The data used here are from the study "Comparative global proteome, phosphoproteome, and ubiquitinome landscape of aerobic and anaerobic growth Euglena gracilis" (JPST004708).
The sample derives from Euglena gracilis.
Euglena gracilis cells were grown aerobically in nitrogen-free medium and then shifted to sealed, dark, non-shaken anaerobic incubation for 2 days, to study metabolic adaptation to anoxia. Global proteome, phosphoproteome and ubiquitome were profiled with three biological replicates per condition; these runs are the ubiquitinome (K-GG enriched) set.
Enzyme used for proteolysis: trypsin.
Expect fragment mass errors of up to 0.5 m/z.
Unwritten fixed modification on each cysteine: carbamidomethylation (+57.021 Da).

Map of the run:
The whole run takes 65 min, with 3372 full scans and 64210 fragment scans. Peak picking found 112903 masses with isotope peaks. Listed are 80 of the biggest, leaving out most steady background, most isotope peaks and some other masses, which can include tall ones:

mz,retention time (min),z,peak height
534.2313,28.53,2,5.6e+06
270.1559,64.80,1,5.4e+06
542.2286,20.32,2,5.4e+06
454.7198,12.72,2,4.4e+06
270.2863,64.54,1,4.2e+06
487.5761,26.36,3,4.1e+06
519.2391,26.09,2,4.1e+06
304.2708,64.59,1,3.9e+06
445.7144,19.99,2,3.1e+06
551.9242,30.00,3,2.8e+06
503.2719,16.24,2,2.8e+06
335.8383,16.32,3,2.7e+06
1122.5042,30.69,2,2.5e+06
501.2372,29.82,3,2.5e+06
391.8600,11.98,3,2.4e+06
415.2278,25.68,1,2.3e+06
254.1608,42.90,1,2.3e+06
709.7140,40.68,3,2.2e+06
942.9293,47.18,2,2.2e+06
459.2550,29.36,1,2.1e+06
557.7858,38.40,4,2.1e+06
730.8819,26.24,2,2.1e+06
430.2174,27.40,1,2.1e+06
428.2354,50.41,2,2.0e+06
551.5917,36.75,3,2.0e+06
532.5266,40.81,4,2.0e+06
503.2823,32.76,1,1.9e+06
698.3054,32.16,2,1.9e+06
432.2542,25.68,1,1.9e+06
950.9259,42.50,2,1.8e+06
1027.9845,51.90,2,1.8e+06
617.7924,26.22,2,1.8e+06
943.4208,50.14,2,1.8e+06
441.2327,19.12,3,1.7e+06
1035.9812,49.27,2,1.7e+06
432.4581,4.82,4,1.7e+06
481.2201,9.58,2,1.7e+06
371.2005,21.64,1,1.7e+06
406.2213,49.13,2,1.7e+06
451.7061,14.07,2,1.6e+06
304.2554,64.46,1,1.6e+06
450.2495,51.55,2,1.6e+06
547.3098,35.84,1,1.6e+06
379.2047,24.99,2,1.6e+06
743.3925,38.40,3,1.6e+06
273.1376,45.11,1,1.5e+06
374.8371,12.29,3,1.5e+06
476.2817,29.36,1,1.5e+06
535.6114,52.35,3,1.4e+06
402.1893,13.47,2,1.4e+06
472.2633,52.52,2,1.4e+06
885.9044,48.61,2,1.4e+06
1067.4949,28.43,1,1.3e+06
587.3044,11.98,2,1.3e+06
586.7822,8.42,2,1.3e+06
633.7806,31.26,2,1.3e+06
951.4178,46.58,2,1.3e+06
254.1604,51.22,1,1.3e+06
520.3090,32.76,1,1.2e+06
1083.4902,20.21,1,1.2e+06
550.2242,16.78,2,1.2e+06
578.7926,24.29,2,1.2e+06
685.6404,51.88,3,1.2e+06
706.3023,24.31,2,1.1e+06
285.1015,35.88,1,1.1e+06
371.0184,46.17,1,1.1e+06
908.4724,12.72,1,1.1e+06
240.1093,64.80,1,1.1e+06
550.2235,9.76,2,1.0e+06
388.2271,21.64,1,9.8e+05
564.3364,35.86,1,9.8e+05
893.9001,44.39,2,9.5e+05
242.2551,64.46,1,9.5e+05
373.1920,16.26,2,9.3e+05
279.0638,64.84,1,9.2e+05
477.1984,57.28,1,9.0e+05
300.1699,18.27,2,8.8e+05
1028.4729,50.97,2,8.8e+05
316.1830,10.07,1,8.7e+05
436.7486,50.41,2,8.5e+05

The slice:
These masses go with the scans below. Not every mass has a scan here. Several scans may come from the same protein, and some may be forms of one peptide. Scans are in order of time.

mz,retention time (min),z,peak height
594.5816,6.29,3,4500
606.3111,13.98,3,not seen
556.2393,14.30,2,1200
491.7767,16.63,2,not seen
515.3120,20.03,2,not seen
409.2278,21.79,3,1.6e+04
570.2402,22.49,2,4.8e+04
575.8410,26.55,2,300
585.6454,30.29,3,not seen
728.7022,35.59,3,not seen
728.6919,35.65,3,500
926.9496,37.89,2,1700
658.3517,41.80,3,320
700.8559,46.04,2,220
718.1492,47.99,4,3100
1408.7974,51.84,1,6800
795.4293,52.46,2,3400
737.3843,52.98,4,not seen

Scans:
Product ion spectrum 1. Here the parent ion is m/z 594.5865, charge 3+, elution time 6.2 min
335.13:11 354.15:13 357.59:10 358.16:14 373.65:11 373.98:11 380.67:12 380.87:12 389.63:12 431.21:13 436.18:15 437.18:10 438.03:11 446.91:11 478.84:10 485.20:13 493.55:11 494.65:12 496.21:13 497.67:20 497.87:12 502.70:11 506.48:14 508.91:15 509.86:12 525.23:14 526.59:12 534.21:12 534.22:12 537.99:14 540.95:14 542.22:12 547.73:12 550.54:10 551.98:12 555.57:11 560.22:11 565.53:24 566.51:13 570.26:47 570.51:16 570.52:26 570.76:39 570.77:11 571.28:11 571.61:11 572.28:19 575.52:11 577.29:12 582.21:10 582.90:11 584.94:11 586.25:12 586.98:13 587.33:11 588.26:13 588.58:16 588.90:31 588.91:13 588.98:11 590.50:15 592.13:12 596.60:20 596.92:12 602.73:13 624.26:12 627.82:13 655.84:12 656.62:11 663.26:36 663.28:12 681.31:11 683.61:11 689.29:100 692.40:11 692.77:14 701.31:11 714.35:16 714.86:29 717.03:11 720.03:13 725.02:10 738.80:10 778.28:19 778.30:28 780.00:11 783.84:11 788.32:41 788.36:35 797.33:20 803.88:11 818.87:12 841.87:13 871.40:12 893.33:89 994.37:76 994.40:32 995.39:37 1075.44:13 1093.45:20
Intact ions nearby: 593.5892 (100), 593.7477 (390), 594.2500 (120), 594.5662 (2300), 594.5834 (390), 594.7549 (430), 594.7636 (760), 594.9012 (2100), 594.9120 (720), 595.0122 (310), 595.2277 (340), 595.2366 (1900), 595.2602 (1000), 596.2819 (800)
Proposed peptide: TSEK[GG]EVTDDEEEEK
Confidence in the match: 0.99
Protein: Heat shock protein 90 (Q6WGI6, Euglena gracilis)
Peaks accounted for: 497.67 = y8²⁺; 502.70 = b8²⁺; 534.22 = y4; 542.22 = b4-H2O; 560.22 = b4 or b9²⁺; 588.90 = precursor-H2O³⁺; 663.26 = y5; 689.29 = b5 or b11²⁺; 778.30 = y6; 788.32 = b6; 797.33 = y12²⁺; 893.33 = y7; 994.37 = y8; 1093.45 = y9

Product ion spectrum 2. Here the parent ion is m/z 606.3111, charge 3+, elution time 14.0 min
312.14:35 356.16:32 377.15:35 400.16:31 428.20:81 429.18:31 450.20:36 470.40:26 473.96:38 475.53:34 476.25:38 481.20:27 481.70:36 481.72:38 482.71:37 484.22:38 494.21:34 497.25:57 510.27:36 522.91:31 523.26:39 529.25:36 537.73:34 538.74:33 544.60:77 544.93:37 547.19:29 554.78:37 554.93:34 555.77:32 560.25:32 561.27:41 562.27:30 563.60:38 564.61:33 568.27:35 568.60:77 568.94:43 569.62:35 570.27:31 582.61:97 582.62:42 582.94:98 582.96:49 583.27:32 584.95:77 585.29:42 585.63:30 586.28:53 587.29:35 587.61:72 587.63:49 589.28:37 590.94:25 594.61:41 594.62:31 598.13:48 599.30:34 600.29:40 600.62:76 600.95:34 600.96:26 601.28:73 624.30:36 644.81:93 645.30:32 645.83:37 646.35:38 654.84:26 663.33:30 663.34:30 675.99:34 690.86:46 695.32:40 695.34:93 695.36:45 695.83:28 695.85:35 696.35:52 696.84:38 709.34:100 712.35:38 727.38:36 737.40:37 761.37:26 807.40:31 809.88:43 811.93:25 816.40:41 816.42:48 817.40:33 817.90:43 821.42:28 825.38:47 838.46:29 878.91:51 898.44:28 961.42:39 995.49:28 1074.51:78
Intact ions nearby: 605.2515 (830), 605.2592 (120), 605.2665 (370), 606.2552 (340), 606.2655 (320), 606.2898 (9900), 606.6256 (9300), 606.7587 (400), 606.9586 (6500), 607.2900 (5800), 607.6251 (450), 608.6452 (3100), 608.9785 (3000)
Proposed peptide: ANK[GG]TLTIHDSGIGM[Oxidation]TK
Confidence in the match: 0.98
Protein: Heat shock protein 90 (Q6WGI6, Euglena gracilis)
Peaks accounted for: 400.16 = a3; 428.20 = b3; 429.18 = b3 iso1; 481.20 = y9²⁺; 497.25 = b8²⁺; 529.25 = b4; 537.73 = y10²⁺; 547.19 = y5-H2O; 554.78 = b9²⁺; 600.62 = precursor-H2O³⁺; 644.81 = y12²⁺; 695.34 = y13²⁺; 709.34 = y7; 816.42 = y14²⁺; 838.46 = b7-H2O; 961.42 = y9; 1074.51 = y10

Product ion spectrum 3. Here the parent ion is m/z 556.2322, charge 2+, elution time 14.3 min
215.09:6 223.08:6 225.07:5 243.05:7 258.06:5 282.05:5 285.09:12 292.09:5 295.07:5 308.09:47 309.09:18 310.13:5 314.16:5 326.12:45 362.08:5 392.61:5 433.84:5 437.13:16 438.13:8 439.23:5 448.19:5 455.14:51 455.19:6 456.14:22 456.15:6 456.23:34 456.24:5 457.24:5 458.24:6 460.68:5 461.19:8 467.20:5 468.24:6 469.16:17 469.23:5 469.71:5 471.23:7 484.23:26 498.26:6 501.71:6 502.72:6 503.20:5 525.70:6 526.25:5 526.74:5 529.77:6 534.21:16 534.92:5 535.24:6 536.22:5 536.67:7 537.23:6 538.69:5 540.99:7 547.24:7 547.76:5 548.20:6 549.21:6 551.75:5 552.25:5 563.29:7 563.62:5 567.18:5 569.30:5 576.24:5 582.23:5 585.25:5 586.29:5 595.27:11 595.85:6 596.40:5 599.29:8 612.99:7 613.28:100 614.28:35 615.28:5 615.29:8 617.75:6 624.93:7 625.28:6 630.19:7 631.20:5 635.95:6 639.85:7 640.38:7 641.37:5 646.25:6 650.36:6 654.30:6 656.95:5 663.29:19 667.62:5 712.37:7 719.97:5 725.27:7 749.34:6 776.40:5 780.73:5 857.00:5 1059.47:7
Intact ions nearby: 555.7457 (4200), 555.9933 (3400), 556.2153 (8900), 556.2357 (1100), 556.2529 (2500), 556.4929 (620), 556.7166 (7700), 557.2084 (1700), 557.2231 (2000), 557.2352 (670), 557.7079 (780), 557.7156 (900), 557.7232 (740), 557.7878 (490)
Proposed peptide: no confident match

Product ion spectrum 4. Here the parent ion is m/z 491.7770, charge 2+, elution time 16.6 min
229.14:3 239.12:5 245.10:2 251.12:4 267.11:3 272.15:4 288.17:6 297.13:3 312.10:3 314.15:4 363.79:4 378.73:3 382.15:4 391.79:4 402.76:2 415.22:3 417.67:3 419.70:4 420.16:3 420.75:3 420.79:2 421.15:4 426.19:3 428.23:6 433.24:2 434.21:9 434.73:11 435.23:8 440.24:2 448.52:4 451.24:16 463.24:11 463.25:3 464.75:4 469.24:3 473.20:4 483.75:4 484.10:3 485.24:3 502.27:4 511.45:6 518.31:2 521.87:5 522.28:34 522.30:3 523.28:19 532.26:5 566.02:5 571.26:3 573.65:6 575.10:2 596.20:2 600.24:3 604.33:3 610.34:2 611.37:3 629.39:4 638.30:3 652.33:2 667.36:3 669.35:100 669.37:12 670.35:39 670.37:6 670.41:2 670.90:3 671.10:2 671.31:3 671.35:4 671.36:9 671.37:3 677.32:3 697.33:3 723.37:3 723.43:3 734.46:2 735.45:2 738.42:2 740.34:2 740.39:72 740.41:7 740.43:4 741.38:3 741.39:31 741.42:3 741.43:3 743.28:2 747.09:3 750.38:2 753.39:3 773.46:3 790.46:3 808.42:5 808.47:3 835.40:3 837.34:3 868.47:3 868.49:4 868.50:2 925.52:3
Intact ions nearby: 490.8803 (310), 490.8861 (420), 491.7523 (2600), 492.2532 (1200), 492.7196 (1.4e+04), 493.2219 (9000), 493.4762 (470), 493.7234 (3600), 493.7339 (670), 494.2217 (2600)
Proposed peptide: K[GG]AFAYLR
Confidence in the match: 0.90
Protein: 60S large subunit ribosomal protein uL22 (A0A7L5NT26, Euglena gracilis)
Peaks accounted for: 288.17 = y2; 297.13 = b2-NH3; 314.15 = b2; 434.21 = y3-NH3; 451.24 = y3; 522.28 = y4; 532.26 = b4; 652.33 = y5-NH3; 669.35 = y5; 677.32 = b5-H2O; 723.37 = y6-NH3; 740.39 = y6; 808.42 = b6

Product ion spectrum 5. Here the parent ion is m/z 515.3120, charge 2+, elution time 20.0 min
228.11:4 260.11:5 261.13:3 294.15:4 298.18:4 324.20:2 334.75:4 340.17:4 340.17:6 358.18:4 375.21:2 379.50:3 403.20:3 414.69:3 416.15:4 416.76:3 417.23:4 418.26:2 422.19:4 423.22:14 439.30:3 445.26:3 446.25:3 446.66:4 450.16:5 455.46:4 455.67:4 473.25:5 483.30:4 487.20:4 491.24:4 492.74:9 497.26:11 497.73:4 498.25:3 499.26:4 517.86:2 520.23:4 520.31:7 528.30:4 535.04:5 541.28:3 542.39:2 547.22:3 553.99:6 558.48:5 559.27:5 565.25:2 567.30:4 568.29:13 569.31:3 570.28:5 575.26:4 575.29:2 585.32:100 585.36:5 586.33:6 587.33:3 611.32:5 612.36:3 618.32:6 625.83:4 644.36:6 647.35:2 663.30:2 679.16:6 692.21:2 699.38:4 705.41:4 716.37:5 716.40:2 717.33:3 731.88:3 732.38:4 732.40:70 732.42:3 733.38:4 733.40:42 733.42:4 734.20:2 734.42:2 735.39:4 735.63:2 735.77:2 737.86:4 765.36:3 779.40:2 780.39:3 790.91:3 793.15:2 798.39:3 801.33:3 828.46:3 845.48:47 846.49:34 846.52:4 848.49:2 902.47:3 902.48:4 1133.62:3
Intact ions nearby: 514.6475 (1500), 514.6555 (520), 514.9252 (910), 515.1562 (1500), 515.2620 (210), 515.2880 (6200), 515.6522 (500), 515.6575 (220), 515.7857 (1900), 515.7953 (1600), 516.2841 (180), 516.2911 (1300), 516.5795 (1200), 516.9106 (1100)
Proposed peptide: AILFAPK[GG]R
Confidence in the match: 0.45
Alternative assignments: other, 0.55
Protein: a variant or close relative of Heat shock protein 90 (Q6WGI6, Euglena gracilis), if the peptide is right
Peaks accounted for: 298.18 = b3; 423.22 = y6²⁺; 445.26 = b4; 497.26 = y3-NH3; 568.29 = y4-NH3; 569.31 = y4-NH3 iso1; 585.32 = y4; 732.40 = y5; 845.48 = y6

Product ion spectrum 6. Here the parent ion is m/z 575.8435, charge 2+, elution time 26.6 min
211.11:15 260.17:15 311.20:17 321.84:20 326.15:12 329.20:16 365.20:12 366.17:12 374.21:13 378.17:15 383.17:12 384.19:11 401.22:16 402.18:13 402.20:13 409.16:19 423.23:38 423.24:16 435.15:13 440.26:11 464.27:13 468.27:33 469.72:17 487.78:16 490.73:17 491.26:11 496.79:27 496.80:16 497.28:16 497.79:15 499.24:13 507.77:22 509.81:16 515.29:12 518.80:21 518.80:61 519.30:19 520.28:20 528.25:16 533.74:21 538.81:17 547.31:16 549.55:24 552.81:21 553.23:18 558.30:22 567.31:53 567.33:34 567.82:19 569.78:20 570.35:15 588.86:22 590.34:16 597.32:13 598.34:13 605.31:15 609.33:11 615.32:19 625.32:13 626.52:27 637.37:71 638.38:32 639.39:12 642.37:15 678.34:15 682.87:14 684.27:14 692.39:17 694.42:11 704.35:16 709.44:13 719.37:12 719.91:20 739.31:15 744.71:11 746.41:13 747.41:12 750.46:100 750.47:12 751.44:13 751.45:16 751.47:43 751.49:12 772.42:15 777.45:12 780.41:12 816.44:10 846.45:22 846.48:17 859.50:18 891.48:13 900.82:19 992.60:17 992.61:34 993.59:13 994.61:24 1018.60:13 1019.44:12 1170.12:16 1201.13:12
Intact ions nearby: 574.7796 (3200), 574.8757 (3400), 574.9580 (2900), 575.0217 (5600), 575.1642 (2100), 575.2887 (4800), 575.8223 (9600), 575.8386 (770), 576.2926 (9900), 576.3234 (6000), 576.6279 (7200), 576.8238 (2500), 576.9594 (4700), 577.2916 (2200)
Proposed peptide: GTK[GG]LTLYLK
Confidence in the match: 0.99
Protein: Heat shock protein 90 (Q6WGI6, Euglena gracilis)
Peaks accounted for: 260.17 = y2; 383.17 = b3-H2O; 401.22 = b3; 423.23 = y3; 497.28 = b4-NH3 or y7²⁺; 567.31 = precursor-H2O²⁺; 597.32 = b5-H2O; 598.34 = b5-NH3; 615.32 = b5; 637.37 = y5; 638.38 = y5 iso1; 750.46 = y6; 891.48 = b7; 992.61 = y7; 993.59 = y7 iso1

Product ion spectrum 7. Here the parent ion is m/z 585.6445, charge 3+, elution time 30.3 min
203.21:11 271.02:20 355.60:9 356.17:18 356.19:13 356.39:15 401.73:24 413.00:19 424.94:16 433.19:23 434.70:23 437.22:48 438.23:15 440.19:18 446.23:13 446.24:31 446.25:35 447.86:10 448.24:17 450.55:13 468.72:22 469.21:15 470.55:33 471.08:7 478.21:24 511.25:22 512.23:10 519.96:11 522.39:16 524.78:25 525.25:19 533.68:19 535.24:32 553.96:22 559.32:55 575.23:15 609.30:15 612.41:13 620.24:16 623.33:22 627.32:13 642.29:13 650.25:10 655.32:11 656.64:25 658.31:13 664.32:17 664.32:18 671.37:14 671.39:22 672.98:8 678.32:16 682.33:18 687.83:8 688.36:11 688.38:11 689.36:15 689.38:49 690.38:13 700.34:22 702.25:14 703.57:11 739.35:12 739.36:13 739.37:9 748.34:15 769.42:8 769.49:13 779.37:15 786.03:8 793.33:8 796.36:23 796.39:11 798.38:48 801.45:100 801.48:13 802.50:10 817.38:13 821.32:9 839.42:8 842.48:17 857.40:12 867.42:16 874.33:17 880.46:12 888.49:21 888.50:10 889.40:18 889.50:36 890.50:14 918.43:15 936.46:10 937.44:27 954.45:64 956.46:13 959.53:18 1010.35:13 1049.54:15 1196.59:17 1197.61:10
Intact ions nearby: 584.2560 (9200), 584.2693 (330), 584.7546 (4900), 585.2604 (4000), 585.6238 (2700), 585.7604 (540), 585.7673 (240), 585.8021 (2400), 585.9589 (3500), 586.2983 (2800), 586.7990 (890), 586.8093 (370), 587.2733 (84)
Proposed peptide: VTHVSTGGGASLELLEGK
Confidence in the match: 0.99
Protein: Phosphoglycerate kinase (PGKP, Q66PT3, Euglena gracilis)
Peaks accounted for: 437.22 = b4; 438.23 = b4 iso1; 446.25 = y4; 471.08 = y9-H2O²⁺; 559.32 = y5; 655.32 = b14²⁺; 664.32 = b7-H2O; 671.39 = y6-NH3; 682.33 = b7; 688.36 = y6; 739.36 = b8; 796.36 = b9; 801.45 = y7; 839.42 = a10; 867.42 = b10; 888.49 = y8; 936.46 = b11-H2O; 954.45 = b11; 959.53 = y9; 1049.54 = b12-H2O; 1196.59 = b13; 1197.61 = b13 iso1

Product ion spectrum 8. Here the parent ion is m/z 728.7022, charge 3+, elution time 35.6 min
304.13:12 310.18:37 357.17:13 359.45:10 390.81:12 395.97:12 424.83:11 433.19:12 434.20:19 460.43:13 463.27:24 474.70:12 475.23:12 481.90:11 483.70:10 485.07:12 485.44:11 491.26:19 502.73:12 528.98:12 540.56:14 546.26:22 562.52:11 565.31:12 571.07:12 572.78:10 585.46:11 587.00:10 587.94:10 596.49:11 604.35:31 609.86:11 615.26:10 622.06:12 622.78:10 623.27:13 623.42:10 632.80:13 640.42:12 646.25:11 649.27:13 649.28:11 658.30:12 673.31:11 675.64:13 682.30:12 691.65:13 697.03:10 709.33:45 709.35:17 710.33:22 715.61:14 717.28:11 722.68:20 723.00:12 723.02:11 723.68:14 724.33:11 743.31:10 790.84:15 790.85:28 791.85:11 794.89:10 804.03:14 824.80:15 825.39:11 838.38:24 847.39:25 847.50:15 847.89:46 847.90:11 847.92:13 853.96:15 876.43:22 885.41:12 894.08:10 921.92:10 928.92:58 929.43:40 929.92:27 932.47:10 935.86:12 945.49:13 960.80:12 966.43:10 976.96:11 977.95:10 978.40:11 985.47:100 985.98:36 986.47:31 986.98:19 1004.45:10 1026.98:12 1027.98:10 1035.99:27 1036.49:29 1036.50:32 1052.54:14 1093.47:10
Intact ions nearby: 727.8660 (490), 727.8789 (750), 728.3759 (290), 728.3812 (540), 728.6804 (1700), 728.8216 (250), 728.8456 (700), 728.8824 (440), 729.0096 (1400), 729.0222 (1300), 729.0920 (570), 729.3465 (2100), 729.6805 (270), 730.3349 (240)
Proposed peptide: LTLYLK[GG]EDQQEYLEER
Confidence in the match: 0.99
Protein: Heat shock protein 90 (Q6WGI6, Euglena gracilis)
Peaks accounted for: 304.13 = y2; 310.18 = b3-H2O; 433.19 = y3; 491.26 = b4; 546.26 = y4; 604.35 = b5; 609.86 = b9²⁺; 709.33 = y5; 790.85 = y11²⁺; 838.38 = y6; 847.89 = y12²⁺; 876.43 = b13²⁺; 928.92 = y13²⁺; 966.43 = y7; 985.47 = y14²⁺; 1035.99 = y15²⁺

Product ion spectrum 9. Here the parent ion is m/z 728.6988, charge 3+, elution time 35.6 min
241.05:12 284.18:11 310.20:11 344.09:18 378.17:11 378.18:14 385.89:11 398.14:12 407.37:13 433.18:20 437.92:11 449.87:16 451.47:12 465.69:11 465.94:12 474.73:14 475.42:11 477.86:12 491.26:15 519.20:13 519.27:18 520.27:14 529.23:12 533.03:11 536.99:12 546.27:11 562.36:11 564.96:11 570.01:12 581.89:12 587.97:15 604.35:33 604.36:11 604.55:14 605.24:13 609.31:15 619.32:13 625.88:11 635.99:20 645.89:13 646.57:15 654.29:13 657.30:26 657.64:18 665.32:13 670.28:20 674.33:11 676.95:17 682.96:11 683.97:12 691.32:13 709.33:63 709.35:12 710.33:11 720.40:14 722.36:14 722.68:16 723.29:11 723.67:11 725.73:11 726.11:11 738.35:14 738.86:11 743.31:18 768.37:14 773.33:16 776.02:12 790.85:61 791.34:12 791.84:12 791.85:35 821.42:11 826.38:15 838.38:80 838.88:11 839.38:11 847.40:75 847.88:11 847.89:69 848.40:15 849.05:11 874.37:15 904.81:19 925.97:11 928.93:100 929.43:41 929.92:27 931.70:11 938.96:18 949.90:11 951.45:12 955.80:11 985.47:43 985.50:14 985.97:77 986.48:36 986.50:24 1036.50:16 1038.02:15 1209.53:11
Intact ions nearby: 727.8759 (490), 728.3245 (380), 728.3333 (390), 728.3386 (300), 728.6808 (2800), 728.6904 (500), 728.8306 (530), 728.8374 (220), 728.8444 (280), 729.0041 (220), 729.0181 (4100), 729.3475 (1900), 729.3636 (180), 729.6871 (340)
The same precursor as scan 8 and at about the same time. Recurring here: scan 8's b5, y3, y4, y5, y6, y11²⁺, y12²⁺ and y13²⁺.
Proposed peptide: LTLYLK[GG]EDQQEYLEER
Confidence in the match: 0.99
Protein: Heat shock protein 90 (Q6WGI6, Euglena gracilis)
Peaks accounted for: 310.20 = b3-H2O; 433.18 = y3; 491.26 = b4; 546.27 = y4; 604.35 = b5; 691.32 = y5-H2O or y15³⁺; 709.33 = y5; 738.35 = b11²⁺; 790.85 = y11²⁺; 838.38 = y6; 847.40 = y12²⁺; 928.93 = y13²⁺; 985.97 = y14²⁺; 1209.53 = y9

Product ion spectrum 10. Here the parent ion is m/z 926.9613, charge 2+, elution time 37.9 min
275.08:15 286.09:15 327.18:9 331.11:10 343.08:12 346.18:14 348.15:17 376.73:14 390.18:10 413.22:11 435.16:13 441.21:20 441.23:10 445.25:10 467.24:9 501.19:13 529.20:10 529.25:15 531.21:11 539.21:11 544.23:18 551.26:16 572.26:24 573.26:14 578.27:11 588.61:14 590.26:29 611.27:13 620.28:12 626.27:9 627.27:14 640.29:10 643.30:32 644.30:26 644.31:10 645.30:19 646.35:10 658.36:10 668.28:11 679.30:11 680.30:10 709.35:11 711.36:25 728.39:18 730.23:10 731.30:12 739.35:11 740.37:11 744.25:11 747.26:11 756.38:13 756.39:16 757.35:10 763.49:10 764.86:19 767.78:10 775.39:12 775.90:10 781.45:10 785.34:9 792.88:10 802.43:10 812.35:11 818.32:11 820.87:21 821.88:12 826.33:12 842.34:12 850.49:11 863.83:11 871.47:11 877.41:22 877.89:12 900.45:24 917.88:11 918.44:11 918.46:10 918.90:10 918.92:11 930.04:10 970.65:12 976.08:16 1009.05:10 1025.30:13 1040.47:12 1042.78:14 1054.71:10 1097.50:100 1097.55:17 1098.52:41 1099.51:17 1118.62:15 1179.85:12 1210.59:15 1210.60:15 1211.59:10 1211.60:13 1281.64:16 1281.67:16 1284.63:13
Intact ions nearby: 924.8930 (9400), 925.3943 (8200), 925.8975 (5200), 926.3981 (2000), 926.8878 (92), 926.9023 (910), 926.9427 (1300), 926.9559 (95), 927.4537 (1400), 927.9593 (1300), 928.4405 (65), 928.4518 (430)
Proposed peptide: VLNNMAIGSSLYDEAGAK
Confidence in the match: 0.99
Protein: Phosphoglycerate kinase (PGKP, Q66PT3, Euglena gracilis)
Peaks accounted for: 275.08 = y3; 327.18 = b3; 346.18 = y4; 413.22 = a4; 441.21 = b4; 544.23 = a5; 572.26 = b5; 590.26 = y6; 626.27 = b6-NH3; 643.30 = b6; 728.39 = a7; 739.35 = b7-NH3; 756.39 = b7; 757.35 = b7 iso1; 900.45 = b9; 917.88 = precursor-H2O²⁺; 1040.47 = y10; 1097.50 = y11; 1210.59 = y12; 1281.67 = y13

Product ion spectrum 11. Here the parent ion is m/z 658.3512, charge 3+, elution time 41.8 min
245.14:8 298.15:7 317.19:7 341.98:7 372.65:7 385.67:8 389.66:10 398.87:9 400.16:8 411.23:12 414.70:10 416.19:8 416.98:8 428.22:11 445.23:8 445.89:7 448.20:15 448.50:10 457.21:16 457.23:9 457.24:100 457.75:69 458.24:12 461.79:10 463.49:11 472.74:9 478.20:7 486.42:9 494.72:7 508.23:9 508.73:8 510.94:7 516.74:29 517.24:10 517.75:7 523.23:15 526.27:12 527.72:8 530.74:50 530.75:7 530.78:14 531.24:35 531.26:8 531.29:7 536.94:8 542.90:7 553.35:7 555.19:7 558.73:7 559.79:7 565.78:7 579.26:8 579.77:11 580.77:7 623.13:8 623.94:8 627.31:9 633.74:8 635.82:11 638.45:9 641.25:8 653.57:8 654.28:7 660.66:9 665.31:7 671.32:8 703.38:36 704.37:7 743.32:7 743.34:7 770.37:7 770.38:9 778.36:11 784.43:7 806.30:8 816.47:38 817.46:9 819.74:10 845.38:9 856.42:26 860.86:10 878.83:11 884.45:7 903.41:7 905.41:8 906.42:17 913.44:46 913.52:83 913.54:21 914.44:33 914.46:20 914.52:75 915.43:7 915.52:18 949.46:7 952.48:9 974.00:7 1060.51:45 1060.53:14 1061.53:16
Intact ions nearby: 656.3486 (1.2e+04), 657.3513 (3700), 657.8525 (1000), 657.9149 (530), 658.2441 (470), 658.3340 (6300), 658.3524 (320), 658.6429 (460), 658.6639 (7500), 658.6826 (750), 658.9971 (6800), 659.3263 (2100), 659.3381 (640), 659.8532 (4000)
Proposed peptide: K[GG]HSEFIGFPISLQVEK
Confidence in the match: 0.90
Protein: Heat shock protein 90 (Q6WGI6, Euglena gracilis)
Peaks accounted for: 457.21 = b7²⁺ or y8²⁺; 530.74 = b8²⁺ or y9²⁺; 579.77 = b9²⁺; 635.82 = b10²⁺; 703.38 = y6; 704.37 = y6 iso1; 743.32 = b5; 816.47 = y7; 817.46 = y7 iso1; 856.42 = b6; 913.52 = y8; 1060.51 = b8 or y9

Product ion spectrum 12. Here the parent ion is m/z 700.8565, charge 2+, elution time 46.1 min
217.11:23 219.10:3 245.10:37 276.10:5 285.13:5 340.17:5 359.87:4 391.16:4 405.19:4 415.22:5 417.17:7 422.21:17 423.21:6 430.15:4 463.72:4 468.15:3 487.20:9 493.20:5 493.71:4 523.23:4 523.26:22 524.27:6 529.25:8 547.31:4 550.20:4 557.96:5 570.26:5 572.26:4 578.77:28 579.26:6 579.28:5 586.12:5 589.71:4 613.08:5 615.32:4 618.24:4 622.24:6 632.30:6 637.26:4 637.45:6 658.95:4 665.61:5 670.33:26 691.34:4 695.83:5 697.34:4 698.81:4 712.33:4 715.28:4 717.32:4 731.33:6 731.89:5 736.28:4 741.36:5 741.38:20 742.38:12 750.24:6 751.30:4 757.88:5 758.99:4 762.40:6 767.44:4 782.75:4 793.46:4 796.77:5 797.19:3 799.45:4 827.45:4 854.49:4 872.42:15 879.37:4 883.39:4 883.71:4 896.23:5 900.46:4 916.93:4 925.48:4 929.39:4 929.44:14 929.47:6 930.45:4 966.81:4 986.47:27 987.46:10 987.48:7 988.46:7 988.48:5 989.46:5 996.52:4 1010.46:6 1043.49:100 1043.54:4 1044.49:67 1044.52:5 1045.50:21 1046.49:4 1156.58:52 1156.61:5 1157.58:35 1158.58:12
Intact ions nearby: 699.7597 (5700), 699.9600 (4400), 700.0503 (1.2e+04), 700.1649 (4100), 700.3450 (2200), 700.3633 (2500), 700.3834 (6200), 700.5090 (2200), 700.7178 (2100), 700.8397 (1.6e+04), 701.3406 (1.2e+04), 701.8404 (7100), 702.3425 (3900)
Proposed peptide: MIIGGGMAFTFQK
Confidence in the match: 0.99
Protein: Phosphoglycerate kinase (PGKP, Q66PT3, Euglena gracilis)
Peaks accounted for: 217.11 = a2; 245.10 = b2; 340.17 = b3-H2O; 405.19 = y3-NH3; 415.22 = b4; 422.21 = y3; 423.21 = y3 iso1; 523.26 = y4; 524.27 = y4 iso1; 529.25 = b6; 578.77 = y11²⁺; 670.33 = y5; 731.33 = b8; 741.38 = y6; 742.38 = y6 iso1; 854.49 = y7-H2O; 872.42 = y7; 929.44 = y8; 986.47 = y9; 987.46 = y9 iso1; 1043.49 = y10; 1156.58 = y11

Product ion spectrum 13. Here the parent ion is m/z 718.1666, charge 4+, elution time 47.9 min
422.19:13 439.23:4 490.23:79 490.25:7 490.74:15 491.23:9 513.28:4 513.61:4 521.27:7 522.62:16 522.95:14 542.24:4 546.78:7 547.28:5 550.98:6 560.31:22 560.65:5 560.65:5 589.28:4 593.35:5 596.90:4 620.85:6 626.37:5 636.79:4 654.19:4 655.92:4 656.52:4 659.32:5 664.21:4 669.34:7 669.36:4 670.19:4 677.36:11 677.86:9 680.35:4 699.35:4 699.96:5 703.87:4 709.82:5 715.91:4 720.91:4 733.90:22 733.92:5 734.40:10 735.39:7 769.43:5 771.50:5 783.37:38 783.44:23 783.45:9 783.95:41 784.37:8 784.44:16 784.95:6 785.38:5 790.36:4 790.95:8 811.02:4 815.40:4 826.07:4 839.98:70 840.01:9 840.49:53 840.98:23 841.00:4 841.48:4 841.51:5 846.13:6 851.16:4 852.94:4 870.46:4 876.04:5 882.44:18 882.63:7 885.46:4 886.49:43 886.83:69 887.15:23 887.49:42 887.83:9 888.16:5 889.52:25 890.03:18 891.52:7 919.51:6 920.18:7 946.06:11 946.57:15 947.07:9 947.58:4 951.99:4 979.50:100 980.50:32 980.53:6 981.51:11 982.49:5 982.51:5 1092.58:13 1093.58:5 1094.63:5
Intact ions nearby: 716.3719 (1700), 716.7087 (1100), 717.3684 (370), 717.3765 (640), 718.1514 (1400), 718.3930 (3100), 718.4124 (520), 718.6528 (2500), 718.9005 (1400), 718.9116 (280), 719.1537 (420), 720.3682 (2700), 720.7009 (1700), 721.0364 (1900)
Proposed peptide: IVPEIMAKAKAKGVEIVLPVDFVTSSK
Confidence in the match: 0.99
Protein: Phosphoglycerate kinase (PGKP, Q66PT3, Euglena gracilis)
Peaks accounted for: 422.19 = y4; 439.23 = b4; 490.23 = y9²⁺; 521.27 = y5; 522.95 = b15³⁺; 783.37 = y7; 783.95 = b15²⁺ or b22³⁺; 839.98 = b16²⁺; 882.44 = y8; 886.83 = y25³⁺; 889.52 = b17²⁺; 946.57 = b18²⁺; 979.50 = y9; 980.50 = y9 iso1; 1092.58 = y10; 1093.58 = y10 iso1

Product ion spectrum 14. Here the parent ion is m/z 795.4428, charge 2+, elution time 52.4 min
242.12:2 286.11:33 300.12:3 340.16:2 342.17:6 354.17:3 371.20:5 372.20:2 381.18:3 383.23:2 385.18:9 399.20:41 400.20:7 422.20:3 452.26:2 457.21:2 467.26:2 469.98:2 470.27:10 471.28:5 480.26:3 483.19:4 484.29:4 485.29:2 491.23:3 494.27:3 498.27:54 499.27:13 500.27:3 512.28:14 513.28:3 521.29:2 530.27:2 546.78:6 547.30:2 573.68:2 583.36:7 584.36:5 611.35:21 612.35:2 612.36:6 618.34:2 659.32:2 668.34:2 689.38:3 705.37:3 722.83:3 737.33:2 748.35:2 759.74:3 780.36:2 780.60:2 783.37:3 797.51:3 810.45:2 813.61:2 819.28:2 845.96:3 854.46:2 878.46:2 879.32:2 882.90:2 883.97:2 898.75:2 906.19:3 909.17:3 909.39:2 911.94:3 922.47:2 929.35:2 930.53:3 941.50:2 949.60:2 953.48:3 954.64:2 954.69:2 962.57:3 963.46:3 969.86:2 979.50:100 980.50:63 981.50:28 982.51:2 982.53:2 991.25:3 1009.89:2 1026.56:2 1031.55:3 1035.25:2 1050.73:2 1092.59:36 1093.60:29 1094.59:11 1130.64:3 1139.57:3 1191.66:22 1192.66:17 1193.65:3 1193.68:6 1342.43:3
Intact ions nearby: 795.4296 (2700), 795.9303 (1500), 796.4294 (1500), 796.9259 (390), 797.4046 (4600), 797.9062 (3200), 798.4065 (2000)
Relative to scan 13, this peptide measures about 1279.77 Da lighter. The peaks in common include scan 13's y4, y5, y7, y9 and y10.
Proposed peptide: GVEIVLPVDFVTSSK
Confidence in the match: 0.99
Protein: Phosphoglycerate kinase (PGKP, Q66PT3, Euglena gracilis)
Peaks accounted for: 286.11 = b3; 371.20 = a4; 381.18 = b4-H2O; 399.20 = b4; 400.20 = b4 iso1; 422.20 = y4; 470.27 = a5; 480.26 = b5-H2O; 498.27 = b5; 499.27 = b5 iso1; 521.29 = y5; 583.36 = a6; 611.35 = b6; 612.35 = b6 iso1; 668.34 = y6; 783.37 = y7; 922.47 = b9; 979.50 = y9; 980.50 = y9 iso1; 1092.59 = y10; 1093.60 = y10 iso1; 1191.66 = y11; 1192.66 = y11 iso1

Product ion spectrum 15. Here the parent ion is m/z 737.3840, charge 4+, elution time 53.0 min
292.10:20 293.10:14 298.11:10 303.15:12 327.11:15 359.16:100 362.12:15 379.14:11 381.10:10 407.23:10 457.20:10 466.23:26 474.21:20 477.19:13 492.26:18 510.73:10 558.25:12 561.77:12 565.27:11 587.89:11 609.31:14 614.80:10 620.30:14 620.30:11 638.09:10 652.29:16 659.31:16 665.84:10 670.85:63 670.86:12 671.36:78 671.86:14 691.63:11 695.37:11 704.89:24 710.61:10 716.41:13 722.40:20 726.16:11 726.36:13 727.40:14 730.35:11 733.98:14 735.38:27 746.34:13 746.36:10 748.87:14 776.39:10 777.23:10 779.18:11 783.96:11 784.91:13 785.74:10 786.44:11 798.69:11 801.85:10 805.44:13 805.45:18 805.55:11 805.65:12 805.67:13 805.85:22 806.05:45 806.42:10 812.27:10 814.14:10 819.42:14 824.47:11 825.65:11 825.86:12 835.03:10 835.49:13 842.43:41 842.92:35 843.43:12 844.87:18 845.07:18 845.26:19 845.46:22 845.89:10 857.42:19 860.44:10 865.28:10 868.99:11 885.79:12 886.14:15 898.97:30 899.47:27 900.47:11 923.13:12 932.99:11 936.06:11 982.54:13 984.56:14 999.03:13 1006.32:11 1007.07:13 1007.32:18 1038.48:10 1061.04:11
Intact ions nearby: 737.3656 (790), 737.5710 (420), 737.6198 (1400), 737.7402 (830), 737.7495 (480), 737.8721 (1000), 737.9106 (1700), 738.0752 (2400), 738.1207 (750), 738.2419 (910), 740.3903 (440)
Proposed peptide: YQSLTDK[GG]SILDVEPNFFIHIIPDK
Confidence in the match: 0.99
Protein: a variant or close relative of Heat shock protein 90 (Q6WGI6, Euglena gracilis)
Peaks accounted for: 292.10 = b2; 359.16 = y3; 379.14 = b3; 492.26 = b4; 671.36 = y11²⁺; 722.40 = y6; 735.38 = y12²⁺; 784.91 = y13²⁺; 835.49 = y7; 842.43 = y14²⁺; 898.97 = y15²⁺; 982.54 = y8; 999.03 = y17²⁺

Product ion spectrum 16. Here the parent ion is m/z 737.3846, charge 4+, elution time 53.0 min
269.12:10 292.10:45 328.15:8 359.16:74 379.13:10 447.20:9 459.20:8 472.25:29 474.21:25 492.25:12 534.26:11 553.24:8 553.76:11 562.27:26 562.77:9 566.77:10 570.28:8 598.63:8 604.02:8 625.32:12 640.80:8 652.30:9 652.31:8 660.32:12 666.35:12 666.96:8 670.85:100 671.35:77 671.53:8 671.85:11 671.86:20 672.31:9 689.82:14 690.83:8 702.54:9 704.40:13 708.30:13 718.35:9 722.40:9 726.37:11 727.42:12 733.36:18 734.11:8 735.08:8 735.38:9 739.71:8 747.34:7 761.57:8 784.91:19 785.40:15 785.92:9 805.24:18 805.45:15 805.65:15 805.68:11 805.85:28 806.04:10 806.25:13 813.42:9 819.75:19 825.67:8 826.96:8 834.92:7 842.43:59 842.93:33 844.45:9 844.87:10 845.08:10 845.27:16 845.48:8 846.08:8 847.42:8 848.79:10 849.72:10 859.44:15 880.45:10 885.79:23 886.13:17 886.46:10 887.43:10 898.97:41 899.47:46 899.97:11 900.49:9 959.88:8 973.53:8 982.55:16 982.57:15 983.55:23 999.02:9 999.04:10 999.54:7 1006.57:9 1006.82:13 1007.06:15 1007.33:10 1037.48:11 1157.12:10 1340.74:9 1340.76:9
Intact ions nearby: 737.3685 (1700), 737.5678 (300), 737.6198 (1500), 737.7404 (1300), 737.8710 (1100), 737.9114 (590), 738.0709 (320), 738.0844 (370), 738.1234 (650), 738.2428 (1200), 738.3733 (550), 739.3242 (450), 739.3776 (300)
The same precursor as scan 15 and at about the same time. Shared peaks include that scan's b4, y3, y6, y8, y12²⁺, y13²⁺, y14²⁺ and y17²⁺.
Proposed peptide: YQSLTDK[GG]SILDVEPNFFIHIIPDK
Confidence in the match: 0.99
Protein: a variant or close relative of Heat shock protein 90 (Q6WGI6, Euglena gracilis)
Peaks accounted for: 292.10 = b2; 359.16 = y3; 379.13 = b3; 472.25 = y4; 474.21 = b4-H2O; 492.25 = b4; 670.85 = y11²⁺; 689.82 = b11²⁺; 704.40 = y6-H2O; 708.30 = b6; 722.40 = y6; 735.38 = y12²⁺; 739.71 = b12²⁺; 747.34 = y18³⁺; 784.91 = y13²⁺; 842.43 = y14²⁺; 899.47 = y15²⁺; 982.55 = y8; 999.04 = y17²⁺; 1037.48 = b8; 1340.74 = y11

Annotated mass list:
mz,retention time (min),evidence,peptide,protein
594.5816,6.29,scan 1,TSEK[GG]EVTDDEEEEK,Heat shock protein 90 (Q6WGI6)
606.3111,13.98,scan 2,ANK[GG]TLTIHDSGIGM[Oxidation]TK,Heat shock protein 90 (Q6WGI6)
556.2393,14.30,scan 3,unlabelled,-
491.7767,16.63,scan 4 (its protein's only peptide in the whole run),K[GG]AFAYLR,60S large subunit ribosomal protein uL22 (A0A7L5NT26) (rests on one peptide)
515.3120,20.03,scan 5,AILFAPK[GG]R (only a guess),"a variant or close relative of Heat shock protein 90 (Q6WGI6), if the peptide is right"
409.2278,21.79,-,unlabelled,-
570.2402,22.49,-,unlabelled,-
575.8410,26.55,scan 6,GTK[GG]LTLYLK,Heat shock protein 90 (Q6WGI6)
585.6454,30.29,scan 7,VTHVSTGGGASLELLEGK,PGKP
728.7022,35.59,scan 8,LTLYLK[GG]EDQQEYLEER,Heat shock protein 90 (Q6WGI6)
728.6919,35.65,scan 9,LTLYLK[GG]EDQQEYLEER,Heat shock protein 90 (Q6WGI6)
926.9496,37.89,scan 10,VLNNMAIGSSLYDEAGAK,PGKP
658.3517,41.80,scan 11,K[GG]HSEFIGFPISLQVEK,Heat shock protein 90 (Q6WGI6)
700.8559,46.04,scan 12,MIIGGGMAFTFQK,PGKP
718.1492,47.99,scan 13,IVPEIMAKAKAKGVEIVLPVDFVTSSK,PGKP
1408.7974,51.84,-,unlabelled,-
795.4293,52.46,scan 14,GVEIVLPVDFVTSSK,PGKP
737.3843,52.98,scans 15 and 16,YQSLTDK[GG]SILDVEPNFFIHIIPDK,a variant or close relative of Heat shock protein 90 (Q6WGI6)

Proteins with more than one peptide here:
- Scans 1, 2, 6, 8, 9, 11, 15 and 16: 6 peptides of Heat shock protein 90 (Q6WGI6, Euglena gracilis) or of its close relatives. Scan 5 may belong here too.
- Scans 7, 10, 12, 13 and 14: 5 peptides of Phosphoglycerate kinase (PGKP, Q66PT3, Euglena gracilis). These scans cover residues 6-20, 118-135 and 390-447 of its 1000 residues.